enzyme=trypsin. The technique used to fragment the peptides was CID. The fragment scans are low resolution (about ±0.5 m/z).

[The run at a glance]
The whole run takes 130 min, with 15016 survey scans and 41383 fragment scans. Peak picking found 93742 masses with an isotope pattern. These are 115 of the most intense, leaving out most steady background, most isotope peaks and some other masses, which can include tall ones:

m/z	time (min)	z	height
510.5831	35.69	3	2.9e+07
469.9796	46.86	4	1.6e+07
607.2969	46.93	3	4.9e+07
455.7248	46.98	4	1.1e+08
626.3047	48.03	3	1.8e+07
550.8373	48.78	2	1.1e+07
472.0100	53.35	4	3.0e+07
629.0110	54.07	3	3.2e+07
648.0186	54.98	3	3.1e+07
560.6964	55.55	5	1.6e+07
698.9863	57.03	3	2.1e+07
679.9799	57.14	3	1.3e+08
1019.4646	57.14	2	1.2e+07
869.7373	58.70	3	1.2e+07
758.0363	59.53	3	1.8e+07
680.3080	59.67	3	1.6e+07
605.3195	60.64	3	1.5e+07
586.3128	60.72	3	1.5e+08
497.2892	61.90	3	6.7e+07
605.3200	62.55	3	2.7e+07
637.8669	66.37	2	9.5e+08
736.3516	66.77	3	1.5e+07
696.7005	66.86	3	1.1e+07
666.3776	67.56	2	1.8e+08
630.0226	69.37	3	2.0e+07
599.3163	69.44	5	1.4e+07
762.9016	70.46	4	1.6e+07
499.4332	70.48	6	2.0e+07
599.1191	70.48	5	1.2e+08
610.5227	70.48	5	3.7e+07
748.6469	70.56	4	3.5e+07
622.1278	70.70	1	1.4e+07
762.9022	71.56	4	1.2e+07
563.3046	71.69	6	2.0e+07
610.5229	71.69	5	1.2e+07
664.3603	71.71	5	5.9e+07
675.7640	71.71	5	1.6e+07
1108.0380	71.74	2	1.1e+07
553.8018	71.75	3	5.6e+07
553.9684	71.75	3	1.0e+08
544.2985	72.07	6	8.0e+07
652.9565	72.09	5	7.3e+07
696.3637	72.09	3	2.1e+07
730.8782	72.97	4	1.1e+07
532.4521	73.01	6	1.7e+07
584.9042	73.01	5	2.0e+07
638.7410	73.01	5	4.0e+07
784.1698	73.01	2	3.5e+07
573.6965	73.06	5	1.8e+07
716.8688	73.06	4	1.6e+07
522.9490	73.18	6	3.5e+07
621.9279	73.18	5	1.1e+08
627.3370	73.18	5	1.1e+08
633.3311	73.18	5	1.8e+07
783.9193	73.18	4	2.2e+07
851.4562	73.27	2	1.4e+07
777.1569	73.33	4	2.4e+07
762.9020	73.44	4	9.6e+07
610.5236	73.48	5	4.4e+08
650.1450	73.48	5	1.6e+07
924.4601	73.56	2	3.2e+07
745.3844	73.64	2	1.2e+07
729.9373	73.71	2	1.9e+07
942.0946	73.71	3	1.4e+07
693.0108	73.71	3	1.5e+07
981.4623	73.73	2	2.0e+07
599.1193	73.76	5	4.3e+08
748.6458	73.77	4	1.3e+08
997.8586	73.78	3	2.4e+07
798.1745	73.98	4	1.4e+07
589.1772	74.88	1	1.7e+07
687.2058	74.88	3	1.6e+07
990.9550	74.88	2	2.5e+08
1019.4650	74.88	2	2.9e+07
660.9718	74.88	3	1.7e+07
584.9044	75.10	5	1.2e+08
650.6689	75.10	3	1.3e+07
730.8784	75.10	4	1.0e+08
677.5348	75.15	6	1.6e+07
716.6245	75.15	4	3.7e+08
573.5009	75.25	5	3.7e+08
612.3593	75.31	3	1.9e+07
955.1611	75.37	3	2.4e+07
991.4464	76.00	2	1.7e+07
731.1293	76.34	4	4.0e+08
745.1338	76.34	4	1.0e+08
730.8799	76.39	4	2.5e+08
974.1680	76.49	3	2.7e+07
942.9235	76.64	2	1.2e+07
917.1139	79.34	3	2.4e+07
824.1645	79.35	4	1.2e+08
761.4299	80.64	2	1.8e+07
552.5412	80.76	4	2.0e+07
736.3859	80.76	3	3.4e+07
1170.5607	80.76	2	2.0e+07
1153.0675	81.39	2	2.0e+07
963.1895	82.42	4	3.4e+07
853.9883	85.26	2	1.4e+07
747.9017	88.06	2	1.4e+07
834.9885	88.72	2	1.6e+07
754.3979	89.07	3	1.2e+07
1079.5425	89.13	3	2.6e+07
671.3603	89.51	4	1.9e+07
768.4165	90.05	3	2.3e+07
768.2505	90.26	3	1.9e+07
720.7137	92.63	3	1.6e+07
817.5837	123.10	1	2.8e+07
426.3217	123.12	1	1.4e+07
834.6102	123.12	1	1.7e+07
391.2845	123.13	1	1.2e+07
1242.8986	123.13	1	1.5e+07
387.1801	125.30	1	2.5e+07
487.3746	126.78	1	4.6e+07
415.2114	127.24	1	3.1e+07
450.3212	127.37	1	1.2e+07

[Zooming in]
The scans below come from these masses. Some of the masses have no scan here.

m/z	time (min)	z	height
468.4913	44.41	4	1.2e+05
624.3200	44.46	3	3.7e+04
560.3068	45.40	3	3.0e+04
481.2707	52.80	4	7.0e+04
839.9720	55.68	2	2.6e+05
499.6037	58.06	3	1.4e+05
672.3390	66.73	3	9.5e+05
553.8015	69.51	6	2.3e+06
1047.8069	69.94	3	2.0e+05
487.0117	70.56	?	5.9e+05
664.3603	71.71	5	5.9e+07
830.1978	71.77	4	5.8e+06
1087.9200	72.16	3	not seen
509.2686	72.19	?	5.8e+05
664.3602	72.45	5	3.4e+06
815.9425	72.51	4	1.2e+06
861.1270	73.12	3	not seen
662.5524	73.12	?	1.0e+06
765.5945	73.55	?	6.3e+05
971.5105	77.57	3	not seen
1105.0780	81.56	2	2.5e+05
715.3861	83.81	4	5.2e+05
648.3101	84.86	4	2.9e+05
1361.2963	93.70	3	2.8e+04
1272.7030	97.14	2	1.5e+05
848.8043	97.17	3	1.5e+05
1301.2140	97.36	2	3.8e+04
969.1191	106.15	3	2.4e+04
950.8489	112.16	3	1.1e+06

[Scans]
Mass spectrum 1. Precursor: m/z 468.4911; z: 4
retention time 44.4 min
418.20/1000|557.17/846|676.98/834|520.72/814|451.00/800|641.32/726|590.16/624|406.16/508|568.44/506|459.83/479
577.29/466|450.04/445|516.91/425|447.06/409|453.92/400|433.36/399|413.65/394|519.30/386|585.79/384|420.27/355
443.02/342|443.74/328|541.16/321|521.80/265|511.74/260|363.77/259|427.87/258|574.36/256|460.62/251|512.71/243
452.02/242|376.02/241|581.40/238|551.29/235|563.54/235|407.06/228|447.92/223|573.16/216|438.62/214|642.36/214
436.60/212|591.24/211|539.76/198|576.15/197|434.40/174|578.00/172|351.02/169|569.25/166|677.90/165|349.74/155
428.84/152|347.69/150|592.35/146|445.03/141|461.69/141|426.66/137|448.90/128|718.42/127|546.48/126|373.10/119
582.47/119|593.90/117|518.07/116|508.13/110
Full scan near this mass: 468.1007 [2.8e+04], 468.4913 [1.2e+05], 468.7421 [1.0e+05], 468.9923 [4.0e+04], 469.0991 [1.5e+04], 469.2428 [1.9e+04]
Ranking:
1. SDDRDHLNSLQALMKK, probability 0.99
Ion assignments:
b6++ 363.77
y3 406.16
b7++ 420.27
y8++ 459.83
y9++ 516.91
y4 519.30
b9++ 520.72
y14+++ 557.17
b10++ 577.29
y5 590.16
y5 isotope 591.24
b11++ 641.32
b12++ 676.98
y6 718.42

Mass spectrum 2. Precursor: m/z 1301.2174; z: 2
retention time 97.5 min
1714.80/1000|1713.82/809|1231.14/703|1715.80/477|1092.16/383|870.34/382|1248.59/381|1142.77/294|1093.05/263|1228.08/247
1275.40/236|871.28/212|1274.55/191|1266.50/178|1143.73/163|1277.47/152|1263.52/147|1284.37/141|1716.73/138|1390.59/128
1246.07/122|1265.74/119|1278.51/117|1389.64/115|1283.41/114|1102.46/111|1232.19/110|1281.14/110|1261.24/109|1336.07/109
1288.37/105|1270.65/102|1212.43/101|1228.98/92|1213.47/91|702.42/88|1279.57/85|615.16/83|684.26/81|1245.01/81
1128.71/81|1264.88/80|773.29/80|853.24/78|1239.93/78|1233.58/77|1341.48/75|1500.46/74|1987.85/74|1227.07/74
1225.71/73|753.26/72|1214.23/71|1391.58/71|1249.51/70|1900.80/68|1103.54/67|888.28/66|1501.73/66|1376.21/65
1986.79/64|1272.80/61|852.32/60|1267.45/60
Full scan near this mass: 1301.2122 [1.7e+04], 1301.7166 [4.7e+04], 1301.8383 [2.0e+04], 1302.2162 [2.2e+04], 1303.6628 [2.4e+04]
Ranking:
1. (+57.02)-LFTPVSSVPNITWSELSALELLK, probability 0.70
Ion assignments:
b5 615.16
b6-H2O 684.26
b6 702.42
y7 773.29
b8-H2O 870.34
b8-H2O isotope 871.28
b8 888.28
y20++ 1092.16
y10 1102.46
y10 isotope 1103.54
y21++ 1142.77
b11 1212.43
b11 isotope 1213.47
y11-H2O 1270.65
y12 1389.64
y15 1713.82
y15 isotope 1714.80

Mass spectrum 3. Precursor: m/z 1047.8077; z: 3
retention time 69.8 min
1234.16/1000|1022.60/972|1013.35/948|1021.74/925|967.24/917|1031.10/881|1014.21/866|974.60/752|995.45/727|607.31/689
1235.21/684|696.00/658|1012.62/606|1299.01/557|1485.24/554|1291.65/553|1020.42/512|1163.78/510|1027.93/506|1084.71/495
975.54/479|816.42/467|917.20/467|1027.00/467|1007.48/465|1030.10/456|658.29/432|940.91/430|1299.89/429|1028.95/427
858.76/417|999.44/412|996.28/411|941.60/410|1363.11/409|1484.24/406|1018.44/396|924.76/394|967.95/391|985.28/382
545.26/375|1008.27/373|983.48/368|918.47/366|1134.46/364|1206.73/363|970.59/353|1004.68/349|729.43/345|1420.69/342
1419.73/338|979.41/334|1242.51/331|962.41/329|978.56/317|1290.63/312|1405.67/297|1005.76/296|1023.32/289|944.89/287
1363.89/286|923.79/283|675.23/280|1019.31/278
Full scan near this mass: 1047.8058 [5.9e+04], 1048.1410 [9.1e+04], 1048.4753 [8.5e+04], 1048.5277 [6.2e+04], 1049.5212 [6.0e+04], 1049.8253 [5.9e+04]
Ranking:
1. FWEVIGEEH(+57.02)GIDC(+57.02)AGSYC(+57.02)GTSALQLER, probability 0.40
2. FWEVIGE(+57.02)EHGIDC(+57.02)AGSYC(+57.02)GTSALQLER, probability 0.15
3. FWEVIGEEHGID(+57.02)C(+57.02)AGSYC(+57.02)GTSALQLER, probability 0.10
4. FWEVIGEE(+57.02)HGIDC(+57.02)AGSYC(+57.02)GTSALQLER, probability 0.10
Too few site-determining ions to place the modification firmly.
Ion assignments, assuming the first:
y4 545.26
y5 658.29
b5 675.23
y6 729.43
y7 816.42
y9 974.60
y9 isotope 975.54
y18++ 979.41
b17++ 1004.68
b18++ 1084.71
y10 1134.46
b20++ 1163.78
y22++ 1234.16
b22++ 1242.51
y23++ 1290.63
b23++ 1299.01
b24++ 1363.11
b25++ 1419.73
b26++ 1484.24

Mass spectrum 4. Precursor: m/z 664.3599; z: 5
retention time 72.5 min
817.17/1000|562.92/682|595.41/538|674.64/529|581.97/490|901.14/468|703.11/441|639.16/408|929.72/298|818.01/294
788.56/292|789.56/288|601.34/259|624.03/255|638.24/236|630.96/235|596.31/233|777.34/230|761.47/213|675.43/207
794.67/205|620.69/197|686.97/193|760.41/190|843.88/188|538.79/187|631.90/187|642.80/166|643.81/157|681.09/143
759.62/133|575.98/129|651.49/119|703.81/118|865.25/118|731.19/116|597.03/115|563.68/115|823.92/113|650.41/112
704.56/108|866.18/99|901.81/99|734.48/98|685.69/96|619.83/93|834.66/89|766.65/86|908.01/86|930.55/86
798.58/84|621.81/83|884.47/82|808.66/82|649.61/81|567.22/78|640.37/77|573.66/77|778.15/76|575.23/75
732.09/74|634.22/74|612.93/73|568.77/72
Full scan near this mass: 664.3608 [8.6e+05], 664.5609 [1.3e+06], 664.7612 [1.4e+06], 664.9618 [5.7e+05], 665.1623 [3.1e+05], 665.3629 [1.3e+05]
Ranking:
1. (+57.02)-KVADALANAAGHLDDLPGALSALSDLHAHKLR, probability 0.20
2. KVADALANAAGH(+57.02)LDDLPGALSALSDLHAHKLR, probability 0.05
Too few site-determining ions to place the modification firmly.
Ion assignments, assuming the first:
y16+++ 562.92
y10++ 595.41
y12++ 674.64
b14++ 703.11
y6 761.47
b16++ 817.17
b19++ 929.72

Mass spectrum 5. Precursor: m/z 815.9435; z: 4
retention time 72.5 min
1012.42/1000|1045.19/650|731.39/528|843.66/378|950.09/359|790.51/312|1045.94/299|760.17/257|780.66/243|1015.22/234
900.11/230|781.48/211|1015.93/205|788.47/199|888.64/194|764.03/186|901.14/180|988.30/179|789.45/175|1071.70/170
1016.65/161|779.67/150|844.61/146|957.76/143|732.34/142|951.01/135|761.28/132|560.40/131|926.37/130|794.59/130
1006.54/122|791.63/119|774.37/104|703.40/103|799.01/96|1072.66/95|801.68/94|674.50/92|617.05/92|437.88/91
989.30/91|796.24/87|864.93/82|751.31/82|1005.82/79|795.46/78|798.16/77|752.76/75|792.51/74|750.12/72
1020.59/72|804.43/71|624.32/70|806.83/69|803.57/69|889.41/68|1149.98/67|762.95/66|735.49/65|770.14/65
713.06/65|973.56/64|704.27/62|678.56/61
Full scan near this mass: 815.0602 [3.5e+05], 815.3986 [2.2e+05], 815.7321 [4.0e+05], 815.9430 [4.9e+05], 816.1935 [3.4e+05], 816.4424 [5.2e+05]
Ranking:
1. KVADALANAAGHLDDLPGALSALSDLHAHKLR, probability 0.99
Ion assignments:
y7++ 437.88
b12++ 560.40
b13++ 617.05
y5 624.32
b14++ or y12++ 674.50
y22+++ or b16-H2O++ 779.67
b16++ 788.47
y16++ 843.66
y26+++ 888.64
y17++ 900.11
y27+++ 926.37
y28+++ 950.09
y18++ or b20++ 957.76
y19++ 1015.22
y31+++ 1045.19
y20++ 1071.70

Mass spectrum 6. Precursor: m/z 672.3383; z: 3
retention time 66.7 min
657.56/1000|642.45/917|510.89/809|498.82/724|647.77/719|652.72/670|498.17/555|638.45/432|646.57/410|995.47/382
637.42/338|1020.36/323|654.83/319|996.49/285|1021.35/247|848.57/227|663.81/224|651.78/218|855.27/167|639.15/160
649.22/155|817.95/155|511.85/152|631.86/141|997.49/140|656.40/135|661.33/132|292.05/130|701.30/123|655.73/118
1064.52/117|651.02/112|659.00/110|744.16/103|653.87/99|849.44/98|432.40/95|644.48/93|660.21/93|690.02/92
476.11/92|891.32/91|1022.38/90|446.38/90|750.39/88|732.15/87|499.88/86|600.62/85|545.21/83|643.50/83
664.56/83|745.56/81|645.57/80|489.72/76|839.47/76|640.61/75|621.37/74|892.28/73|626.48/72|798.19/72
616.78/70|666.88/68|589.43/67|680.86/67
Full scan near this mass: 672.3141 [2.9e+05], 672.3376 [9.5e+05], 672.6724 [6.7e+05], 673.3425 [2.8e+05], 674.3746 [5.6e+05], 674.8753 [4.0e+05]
Ranking:
1. (+57.02)-YVRPGGGFEPNFTLFEK, probability 0.45
Ion assignments:
a2 292.05
b8++ 446.38
b3 476.11
y8++ 498.17
b9++ 510.89
b11++ 616.78
y5 637.42
b12-H2O++ 680.86
b12++ 690.02
b7 744.16
y15-H2O++ 839.47
y15++ 848.57
b8 891.32
y8 995.47
y8 isotope 996.49
b9 1020.36
b9 isotope 1021.35

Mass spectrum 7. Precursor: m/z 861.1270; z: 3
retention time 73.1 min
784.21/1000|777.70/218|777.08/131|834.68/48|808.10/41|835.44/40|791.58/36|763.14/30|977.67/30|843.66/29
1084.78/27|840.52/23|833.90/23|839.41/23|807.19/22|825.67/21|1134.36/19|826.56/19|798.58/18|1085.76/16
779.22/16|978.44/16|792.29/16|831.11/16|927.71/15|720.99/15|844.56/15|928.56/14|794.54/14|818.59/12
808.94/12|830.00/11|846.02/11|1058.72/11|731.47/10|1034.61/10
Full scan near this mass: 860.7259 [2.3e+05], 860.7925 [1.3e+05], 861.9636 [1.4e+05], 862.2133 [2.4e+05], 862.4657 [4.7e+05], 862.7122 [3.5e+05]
Ranking:
1. EAIVTLVELGDDWERTEVLHKK picked at isotope +1, probability 0.75
Ion assignments:
b14-H2O++ 777.08
y13++ 807.19
y16++ 977.67
y18++ 1084.78

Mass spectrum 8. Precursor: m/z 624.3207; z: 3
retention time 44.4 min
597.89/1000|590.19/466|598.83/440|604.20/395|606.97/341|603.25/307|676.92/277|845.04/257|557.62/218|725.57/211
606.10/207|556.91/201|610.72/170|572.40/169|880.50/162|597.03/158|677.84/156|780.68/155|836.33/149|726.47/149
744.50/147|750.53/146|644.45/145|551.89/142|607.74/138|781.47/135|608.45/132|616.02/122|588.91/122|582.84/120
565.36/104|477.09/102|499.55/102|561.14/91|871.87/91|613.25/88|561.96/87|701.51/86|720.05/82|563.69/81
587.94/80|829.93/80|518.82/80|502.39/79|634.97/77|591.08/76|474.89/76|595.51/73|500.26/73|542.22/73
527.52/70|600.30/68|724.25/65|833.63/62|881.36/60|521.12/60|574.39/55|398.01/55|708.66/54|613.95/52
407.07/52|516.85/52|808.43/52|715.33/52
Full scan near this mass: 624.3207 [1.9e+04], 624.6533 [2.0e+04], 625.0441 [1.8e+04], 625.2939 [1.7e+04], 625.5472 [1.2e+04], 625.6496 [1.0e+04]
The same neutral mass as scan 1, in a different charge state and at about the same time. The peaks in common include that scan's b12++, y5 and y9++.
Ranking:
1. SDDRDHLNSLQALMKK, probability 0.90
Ion assignments:
y9++ 516.85
y5 590.19
y5 isotope 591.08
b12++ 676.92

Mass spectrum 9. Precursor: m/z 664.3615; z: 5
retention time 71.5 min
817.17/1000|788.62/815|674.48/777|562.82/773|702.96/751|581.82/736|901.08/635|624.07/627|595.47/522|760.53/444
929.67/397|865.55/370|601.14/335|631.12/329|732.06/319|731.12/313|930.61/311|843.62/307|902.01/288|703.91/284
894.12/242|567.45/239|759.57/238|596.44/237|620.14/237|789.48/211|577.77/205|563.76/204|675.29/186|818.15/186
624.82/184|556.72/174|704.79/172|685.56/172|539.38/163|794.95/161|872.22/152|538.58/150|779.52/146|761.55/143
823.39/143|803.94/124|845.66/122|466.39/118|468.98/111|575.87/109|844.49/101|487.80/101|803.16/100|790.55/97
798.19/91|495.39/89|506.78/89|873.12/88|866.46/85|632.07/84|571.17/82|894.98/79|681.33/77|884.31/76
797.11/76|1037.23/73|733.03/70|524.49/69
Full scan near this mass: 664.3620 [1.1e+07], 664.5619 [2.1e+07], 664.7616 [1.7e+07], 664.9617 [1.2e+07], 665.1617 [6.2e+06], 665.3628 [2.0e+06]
Ranking:
1. (+57.02)-KVADALANAAGHLDDLPGALSALSDLHAHKLR, probability 0.30
Ion assignments:
y8++ 495.39
y16+++ 562.82
y10++ 595.47
y12++ 674.48
b14++ 702.96
y13++ 731.12
b15++ or y21+++ 760.53
b16++ 817.17
b8-NH3 823.39
y16++ 843.62
b17++ 865.55
b18++ 894.12
b19++ 929.67

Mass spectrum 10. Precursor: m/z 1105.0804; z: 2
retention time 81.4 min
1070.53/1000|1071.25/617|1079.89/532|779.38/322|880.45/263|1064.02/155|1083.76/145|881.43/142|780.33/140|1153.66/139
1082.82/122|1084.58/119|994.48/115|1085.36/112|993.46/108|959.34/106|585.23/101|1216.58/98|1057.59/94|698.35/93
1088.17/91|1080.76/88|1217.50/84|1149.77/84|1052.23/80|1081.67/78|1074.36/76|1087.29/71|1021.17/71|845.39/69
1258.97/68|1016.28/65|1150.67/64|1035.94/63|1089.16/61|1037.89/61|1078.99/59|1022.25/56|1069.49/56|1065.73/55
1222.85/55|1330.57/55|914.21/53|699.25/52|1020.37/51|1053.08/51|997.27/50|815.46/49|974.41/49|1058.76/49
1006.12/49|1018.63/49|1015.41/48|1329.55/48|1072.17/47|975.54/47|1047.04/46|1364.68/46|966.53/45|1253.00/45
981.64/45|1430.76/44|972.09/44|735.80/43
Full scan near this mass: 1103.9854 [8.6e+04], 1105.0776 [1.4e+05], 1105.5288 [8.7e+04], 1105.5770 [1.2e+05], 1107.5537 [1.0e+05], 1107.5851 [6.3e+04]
Ranking:
1. (+57.02)-VADELLFEELLTPEGAHIR, probability 0.25
2. VAD(+57.02)ELLFEELLTPEGAHIR, probability 0.05
Too few site-determining ions to place the modification firmly.
Ion assignments, assuming the first:
b5 585.23
b6 698.35
b6 isotope 699.25
y7 779.38
y7 isotope 780.33
b7 845.39
y8 880.45
y8 isotope 881.43
b8 974.41
y9 993.46
b10 1216.58
b10 isotope 1217.50
b11 1329.55
y12 1364.68
b12 1430.76

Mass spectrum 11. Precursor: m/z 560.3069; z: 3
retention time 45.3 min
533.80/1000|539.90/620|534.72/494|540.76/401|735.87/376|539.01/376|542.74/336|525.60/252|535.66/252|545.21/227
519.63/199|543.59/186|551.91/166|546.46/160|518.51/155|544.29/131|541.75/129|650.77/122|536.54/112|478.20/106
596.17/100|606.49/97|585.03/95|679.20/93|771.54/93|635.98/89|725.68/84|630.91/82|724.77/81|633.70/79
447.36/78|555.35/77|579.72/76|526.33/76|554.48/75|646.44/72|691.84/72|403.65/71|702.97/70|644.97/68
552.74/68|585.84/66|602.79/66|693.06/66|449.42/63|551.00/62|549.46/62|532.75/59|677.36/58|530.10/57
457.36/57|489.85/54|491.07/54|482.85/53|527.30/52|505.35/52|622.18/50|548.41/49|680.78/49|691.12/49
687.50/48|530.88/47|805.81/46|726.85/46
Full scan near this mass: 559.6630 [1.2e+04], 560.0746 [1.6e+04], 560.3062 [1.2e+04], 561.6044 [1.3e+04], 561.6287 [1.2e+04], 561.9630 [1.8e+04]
Ranking:
1. HC(+57.02)AVPQLIATLKN(+0.98)GR, probability 0.30
Ion assignments:
y11++ 606.49
b13++ 724.77
y14++ 771.54

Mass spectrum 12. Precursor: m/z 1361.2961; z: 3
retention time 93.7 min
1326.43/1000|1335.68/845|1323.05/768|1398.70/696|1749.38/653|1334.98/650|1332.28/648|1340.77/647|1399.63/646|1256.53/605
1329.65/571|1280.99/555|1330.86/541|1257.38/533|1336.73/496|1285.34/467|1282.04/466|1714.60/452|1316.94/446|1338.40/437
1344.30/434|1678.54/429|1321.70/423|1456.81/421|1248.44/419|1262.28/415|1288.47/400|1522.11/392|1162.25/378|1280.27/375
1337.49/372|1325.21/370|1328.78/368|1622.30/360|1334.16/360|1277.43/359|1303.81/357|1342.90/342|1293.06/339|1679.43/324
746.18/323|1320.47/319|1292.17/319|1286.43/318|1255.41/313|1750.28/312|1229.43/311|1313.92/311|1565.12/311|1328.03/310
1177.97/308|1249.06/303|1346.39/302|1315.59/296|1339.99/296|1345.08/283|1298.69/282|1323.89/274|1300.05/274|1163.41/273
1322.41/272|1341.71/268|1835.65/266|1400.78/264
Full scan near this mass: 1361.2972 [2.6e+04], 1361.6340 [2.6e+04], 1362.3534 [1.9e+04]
Ranking:
1. MYWKHENAAPALPEGC(+57.02)RLPAEGGPATDQVMAQPGSGC(+57.02)K, probability 0.30
2. IGNEGLAADLTDDPDTEEALKEFDFLVTAEDGEGAGEAR picked at isotope +1, probability 0.10
Ion assignments, assuming the first:
y12 1277.43
y26++ 1335.68

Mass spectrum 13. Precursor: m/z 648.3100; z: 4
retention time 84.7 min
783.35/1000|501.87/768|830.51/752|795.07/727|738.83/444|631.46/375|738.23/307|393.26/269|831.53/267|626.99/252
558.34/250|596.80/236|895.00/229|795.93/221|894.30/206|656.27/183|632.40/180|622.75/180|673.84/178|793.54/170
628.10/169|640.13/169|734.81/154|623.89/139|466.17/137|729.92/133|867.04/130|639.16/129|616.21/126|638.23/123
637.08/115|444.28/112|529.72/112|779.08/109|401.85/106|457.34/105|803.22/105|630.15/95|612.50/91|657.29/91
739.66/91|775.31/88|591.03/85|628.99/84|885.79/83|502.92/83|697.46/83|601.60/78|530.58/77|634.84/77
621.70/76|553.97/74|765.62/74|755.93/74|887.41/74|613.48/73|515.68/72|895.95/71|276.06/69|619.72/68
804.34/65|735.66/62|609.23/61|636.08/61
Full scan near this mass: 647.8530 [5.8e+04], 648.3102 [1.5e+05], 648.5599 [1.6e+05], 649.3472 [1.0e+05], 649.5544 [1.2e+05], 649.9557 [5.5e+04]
Ranking:
1. ATATVPDSSGGGGGGSGASQTGAANTRAAR, probability 0.90
Ion assignments:
b7 656.27
b7 isotope 657.29
y16++ 738.83
y27+++ 783.35
y8 830.51
y8 isotope 831.53

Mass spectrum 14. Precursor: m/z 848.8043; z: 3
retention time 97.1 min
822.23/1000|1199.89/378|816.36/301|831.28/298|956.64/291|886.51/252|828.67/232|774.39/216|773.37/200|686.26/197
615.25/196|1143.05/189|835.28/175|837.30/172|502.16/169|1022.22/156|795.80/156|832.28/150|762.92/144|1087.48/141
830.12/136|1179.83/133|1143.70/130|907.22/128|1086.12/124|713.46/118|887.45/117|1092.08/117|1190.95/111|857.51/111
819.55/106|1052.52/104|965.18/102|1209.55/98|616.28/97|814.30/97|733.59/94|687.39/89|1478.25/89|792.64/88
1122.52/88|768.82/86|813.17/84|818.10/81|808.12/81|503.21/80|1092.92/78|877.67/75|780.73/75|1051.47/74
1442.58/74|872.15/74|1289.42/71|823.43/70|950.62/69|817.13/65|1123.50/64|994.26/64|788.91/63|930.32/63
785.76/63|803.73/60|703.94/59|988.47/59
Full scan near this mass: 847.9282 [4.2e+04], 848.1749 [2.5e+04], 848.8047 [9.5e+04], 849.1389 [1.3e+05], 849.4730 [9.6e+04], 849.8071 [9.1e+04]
Ranking:
1. LFTPVSSVPNITWSELSALELLK, probability 0.99
Ion assignments:
y4 502.16
y5 615.25
y5 isotope 616.28
y6 686.26
y6 isotope 687.39
y7 773.37
b15++ 830.12
b8 831.28
b8 isotope 832.28
y15++ 857.51
y8 or b16++ 886.51
y16++ 907.22
b17++ 930.32
y17++ 950.62
b19++ 1022.22
y20++ 1092.08
b21++ or y21++ 1143.05
b22++ 1199.89
b13 1442.58

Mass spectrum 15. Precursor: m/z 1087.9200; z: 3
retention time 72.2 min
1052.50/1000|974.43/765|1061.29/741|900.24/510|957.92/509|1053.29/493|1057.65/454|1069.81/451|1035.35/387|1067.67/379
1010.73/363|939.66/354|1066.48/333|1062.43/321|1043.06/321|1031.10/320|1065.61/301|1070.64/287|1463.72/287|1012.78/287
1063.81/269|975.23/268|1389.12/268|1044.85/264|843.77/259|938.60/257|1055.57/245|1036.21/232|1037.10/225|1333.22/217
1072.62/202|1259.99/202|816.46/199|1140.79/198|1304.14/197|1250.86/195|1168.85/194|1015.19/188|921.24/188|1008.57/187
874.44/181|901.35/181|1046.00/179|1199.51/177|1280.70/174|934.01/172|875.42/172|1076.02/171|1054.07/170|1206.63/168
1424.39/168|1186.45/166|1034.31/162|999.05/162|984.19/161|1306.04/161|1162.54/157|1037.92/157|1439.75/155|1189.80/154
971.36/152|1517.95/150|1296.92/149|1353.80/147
Ranking:
1. KVADALAN(+0.98)AAGHLDDLPGALSALSDLHAHKLR, probability 0.40
Ion assignments:
y16++ 843.77
y7 874.44
y17++ 900.24
b20++ or y18++ 957.92
y19++ 1015.19
y22++ 1168.85
y10 1189.80
b15 1463.72
y30++ 1517.95

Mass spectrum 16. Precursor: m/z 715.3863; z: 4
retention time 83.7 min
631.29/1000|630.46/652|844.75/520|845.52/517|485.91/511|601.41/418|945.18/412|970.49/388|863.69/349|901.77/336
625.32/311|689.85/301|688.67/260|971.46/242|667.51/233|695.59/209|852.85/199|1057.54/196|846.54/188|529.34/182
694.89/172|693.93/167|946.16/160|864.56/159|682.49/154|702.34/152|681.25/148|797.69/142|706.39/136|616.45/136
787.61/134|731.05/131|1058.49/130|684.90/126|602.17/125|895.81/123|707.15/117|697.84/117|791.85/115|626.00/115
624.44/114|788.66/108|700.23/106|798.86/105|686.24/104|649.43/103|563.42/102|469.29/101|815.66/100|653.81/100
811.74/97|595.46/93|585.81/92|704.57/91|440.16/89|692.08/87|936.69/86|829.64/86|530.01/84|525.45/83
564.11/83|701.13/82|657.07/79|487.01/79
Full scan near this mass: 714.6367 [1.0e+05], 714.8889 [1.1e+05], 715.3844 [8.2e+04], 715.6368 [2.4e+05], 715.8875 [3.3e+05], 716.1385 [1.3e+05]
Ranking:
1. RIVEHTGELTLPNLDLSPYQLFFR, probability 0.90
Ion assignments:
y3 469.29
y7++ 485.91
b16+++ 601.41
b11++ 625.32
b17+++ 630.46
b13++ 731.05
b14++ 787.61
b15++ 844.75
b16++ or y23+++ 901.77
b17++ 945.18
y7 970.49
y7 isotope 971.46
y8 1057.54
y8 isotope 1058.49

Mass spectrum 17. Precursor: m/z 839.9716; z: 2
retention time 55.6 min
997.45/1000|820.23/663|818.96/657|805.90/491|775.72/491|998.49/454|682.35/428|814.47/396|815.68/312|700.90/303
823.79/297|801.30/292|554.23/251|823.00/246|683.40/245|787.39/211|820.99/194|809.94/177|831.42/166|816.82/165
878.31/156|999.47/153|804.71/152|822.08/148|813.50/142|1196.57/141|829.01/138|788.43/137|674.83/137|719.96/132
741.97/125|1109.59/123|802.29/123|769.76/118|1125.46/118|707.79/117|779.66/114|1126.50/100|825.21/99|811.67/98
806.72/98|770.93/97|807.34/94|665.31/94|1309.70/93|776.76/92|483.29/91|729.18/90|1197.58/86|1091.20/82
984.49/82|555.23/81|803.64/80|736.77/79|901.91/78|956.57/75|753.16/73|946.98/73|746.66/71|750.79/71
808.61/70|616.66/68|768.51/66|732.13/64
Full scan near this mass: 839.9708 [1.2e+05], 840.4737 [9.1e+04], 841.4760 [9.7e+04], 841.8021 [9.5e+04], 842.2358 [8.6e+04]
Ranking:
1. (+57.02)-LALQAQPVPDELVTK, probability 0.35
Ion assignments:
b4 483.29
b5 554.23
b5 isotope 555.23
b6-NH3 665.31
b6 682.35
b6 isotope 683.40
y7 801.30
y7 isotope 802.29
b8 878.31
y9 997.45
y9 isotope 998.49
y10 1125.46
y10 isotope 1126.50
y11 1196.57
y11 isotope 1197.58

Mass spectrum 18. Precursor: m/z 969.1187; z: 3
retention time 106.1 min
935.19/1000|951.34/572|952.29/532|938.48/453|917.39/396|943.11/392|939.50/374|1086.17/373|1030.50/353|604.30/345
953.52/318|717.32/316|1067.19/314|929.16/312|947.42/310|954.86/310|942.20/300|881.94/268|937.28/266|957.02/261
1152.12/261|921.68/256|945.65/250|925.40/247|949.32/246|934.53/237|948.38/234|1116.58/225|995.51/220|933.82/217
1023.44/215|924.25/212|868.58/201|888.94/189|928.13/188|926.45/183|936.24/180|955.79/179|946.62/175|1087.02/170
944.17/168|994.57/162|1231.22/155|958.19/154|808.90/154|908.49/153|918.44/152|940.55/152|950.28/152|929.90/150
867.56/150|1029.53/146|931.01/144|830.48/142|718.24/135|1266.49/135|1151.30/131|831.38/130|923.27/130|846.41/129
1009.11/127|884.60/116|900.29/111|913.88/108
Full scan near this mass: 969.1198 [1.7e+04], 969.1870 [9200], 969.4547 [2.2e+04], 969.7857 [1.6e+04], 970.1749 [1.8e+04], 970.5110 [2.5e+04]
Ranking:
1. ATEC(+57.02)C(+57.02)GNQAAGNDALQDVLSLLNDLSR, probability 0.90
Ion assignments:
y5 604.30
y6 717.32
y6 isotope 718.24
y7 830.48
b17++ 888.94
y8 917.39
y8 isotope 918.44
b18++ 938.48
y9 1030.50
b21-H2O++ 1086.17

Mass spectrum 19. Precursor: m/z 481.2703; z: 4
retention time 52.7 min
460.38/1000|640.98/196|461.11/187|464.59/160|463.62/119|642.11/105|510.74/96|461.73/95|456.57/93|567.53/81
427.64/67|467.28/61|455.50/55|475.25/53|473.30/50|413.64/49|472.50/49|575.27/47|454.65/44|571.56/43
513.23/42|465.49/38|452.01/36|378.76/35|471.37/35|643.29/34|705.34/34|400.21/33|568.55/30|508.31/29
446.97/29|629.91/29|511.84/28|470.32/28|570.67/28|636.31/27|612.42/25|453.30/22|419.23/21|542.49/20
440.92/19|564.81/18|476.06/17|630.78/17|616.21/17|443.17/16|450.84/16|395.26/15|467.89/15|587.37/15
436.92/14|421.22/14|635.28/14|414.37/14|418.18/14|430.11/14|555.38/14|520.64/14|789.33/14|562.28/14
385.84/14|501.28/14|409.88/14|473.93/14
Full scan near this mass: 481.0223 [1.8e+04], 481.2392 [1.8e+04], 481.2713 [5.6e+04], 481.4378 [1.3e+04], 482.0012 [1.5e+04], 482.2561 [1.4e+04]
Ranking: unknown

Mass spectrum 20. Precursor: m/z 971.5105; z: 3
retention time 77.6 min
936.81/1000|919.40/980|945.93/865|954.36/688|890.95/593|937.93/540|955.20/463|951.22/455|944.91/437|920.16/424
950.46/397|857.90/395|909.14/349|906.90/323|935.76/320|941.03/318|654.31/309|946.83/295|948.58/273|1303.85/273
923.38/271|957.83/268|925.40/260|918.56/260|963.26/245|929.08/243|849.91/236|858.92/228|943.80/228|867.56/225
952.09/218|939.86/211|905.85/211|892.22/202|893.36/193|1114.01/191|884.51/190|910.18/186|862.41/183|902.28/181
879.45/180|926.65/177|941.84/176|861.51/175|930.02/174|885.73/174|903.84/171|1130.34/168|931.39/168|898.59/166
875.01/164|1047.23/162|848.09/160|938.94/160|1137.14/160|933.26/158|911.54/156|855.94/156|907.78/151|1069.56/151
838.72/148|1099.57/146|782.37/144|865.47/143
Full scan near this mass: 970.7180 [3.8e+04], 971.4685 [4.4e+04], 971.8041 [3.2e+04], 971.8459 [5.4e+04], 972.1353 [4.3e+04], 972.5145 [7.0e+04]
Ranking:
1. NLPENHIDLPGPALWTPQASHHRRR, probability 0.25
2. (+57.02)-HLIEDLIIESSKFPAAQPPDPNQPAK, probability 0.05
More than one sequence is compatible with the scan.
Ion assignments, assuming the first:
y7 919.40

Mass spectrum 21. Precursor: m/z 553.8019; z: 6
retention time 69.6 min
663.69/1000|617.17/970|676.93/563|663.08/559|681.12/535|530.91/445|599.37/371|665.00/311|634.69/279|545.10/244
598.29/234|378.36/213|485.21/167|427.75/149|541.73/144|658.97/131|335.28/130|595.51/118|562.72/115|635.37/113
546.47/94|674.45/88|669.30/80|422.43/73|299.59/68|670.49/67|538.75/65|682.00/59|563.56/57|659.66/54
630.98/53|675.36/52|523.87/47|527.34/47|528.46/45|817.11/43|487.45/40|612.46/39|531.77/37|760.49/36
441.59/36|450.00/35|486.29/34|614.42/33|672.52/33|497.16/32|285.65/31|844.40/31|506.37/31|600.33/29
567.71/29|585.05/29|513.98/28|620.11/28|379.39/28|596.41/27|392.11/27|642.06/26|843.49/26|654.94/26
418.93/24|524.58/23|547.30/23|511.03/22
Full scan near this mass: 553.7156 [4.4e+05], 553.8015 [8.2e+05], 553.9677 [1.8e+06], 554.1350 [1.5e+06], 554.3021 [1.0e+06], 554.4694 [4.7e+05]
Ranking:
1. KVADALANAAGH(+57.02)LDDLPGALSALSDLHAHKLR, probability 0.20
2. KVADALANAAGHLDD(+57.02)LPGALSALSDLHAHKLR, probability 0.10
3. KVADALANAAGHLD(+57.02)DLPGALSALSDLHAHKLR, probability 0.10
Too few site-determining ions to place the modification firmly.
Ion assignments, assuming the first:
b7++ 335.28
b9++ 427.75
b5 485.21
b5 isotope 486.29
b16+++ 545.10
y16+++ 562.72
y10++ 595.51
b6 598.29
b7 669.30
y12++ 674.45
y19+++ 676.93

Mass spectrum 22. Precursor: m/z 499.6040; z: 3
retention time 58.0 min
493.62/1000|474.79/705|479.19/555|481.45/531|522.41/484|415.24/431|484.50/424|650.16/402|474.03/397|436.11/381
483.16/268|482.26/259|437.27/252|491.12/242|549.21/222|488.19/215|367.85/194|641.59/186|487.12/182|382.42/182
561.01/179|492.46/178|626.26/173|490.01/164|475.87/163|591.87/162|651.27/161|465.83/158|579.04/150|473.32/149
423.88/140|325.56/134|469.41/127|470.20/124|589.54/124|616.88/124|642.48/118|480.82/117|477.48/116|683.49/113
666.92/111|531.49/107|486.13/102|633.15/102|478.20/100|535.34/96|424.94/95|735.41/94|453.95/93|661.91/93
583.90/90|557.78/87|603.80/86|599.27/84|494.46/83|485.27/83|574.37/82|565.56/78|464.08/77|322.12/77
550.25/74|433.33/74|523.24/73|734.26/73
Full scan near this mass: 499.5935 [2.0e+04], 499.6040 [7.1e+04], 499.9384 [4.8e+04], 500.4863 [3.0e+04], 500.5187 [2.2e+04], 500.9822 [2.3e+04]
Ranking:
1. (+57.02)-RGQSFTITLNFR, probability 0.70
Ion assignments:
y2 322.12
b6++ 367.85
y6++ 382.42
b7-H2O++ 415.24
y3 436.11
b8++ 474.79
b4 486.13
precursor-H2O+++ 493.62
b9-H2O++ 522.41
b9++ 531.49
y4 549.21
y4 isotope 550.25
y5 650.16
y5 isotope 651.27
b11++ 661.91
b6 734.26

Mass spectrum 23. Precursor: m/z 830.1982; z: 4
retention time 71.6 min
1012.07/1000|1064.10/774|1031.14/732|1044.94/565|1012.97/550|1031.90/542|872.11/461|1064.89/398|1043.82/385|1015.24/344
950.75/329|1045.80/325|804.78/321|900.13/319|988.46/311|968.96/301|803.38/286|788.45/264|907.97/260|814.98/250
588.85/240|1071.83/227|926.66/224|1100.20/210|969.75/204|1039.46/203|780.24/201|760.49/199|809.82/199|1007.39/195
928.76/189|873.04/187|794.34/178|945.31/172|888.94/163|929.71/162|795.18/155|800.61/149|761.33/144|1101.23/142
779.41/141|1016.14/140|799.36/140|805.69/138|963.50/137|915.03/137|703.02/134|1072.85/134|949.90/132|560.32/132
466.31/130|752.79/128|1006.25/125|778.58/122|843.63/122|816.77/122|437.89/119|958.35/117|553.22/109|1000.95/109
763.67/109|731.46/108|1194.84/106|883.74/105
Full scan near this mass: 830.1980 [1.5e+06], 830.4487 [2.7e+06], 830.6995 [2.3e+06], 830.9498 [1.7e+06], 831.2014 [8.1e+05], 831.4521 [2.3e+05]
Ranking: unidentified

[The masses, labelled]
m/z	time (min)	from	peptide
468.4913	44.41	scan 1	SDDRDHLNSLQALMKK
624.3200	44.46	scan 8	SDDRDHLNSLQALMKK
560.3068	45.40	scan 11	HC(+57.02)AVPQLIATLKN(+0.98)GR (only a guess)
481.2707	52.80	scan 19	unassigned
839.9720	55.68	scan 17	(+57.02)-LALQAQPVPDELVTK (only a guess)
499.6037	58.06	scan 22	(+57.02)-RGQSFTITLNFR (uncertain)
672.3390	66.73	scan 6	(+57.02)-YVRPGGGFEPNFTLFEK (only a guess)
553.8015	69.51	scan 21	KVADALANAAGH(+57.02)LDDLPGALSALSDLHAHKLR (only a guess)
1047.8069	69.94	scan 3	FWEVIGEEH(+57.02)GIDC(+57.02)AGSYC(+57.02)GTSALQLER (only a guess)
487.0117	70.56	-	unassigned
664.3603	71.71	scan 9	(+57.02)-KVADALANAAGHLDDLPGALSALSDLHAHKLR (only a guess)
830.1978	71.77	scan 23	unassigned
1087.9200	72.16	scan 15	KVADALAN(+0.98)AAGHLDDLPGALSALSDLHAHKLR (only a guess)
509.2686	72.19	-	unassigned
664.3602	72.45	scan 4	(+57.02)-KVADALANAAGHLDDLPGALSALSDLHAHKLR (only a guess)
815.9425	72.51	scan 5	KVADALANAAGHLDDLPGALSALSDLHAHKLR
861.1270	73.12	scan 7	EAIVTLVELGDDWERTEVLHKK picked at isotope +1 (uncertain)
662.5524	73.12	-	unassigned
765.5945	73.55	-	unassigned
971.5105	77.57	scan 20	NLPENHIDLPGPALWTPQASHHRRR (only a guess)
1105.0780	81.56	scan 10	(+57.02)-VADELLFEELLTPEGAHIR (only a guess)
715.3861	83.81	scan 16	RIVEHTGELTLPNLDLSPYQLFFR
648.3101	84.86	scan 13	ATATVPDSSGGGGGGSGASQTGAANTRAAR
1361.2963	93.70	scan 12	MYWKHENAAPALPEGC(+57.02)RLPAEGGPATDQVMAQPGSGC(+57.02)K (only a guess)
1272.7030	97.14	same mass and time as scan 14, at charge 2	LFTPVSSVPNITWSELSALELLK
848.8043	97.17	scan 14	LFTPVSSVPNITWSELSALELLK
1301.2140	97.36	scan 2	(+57.02)-LFTPVSSVPNITWSELSALELLK (uncertain)
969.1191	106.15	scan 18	ATEC(+57.02)C(+57.02)GNQAAGNDALQDVLSLLNDLSR
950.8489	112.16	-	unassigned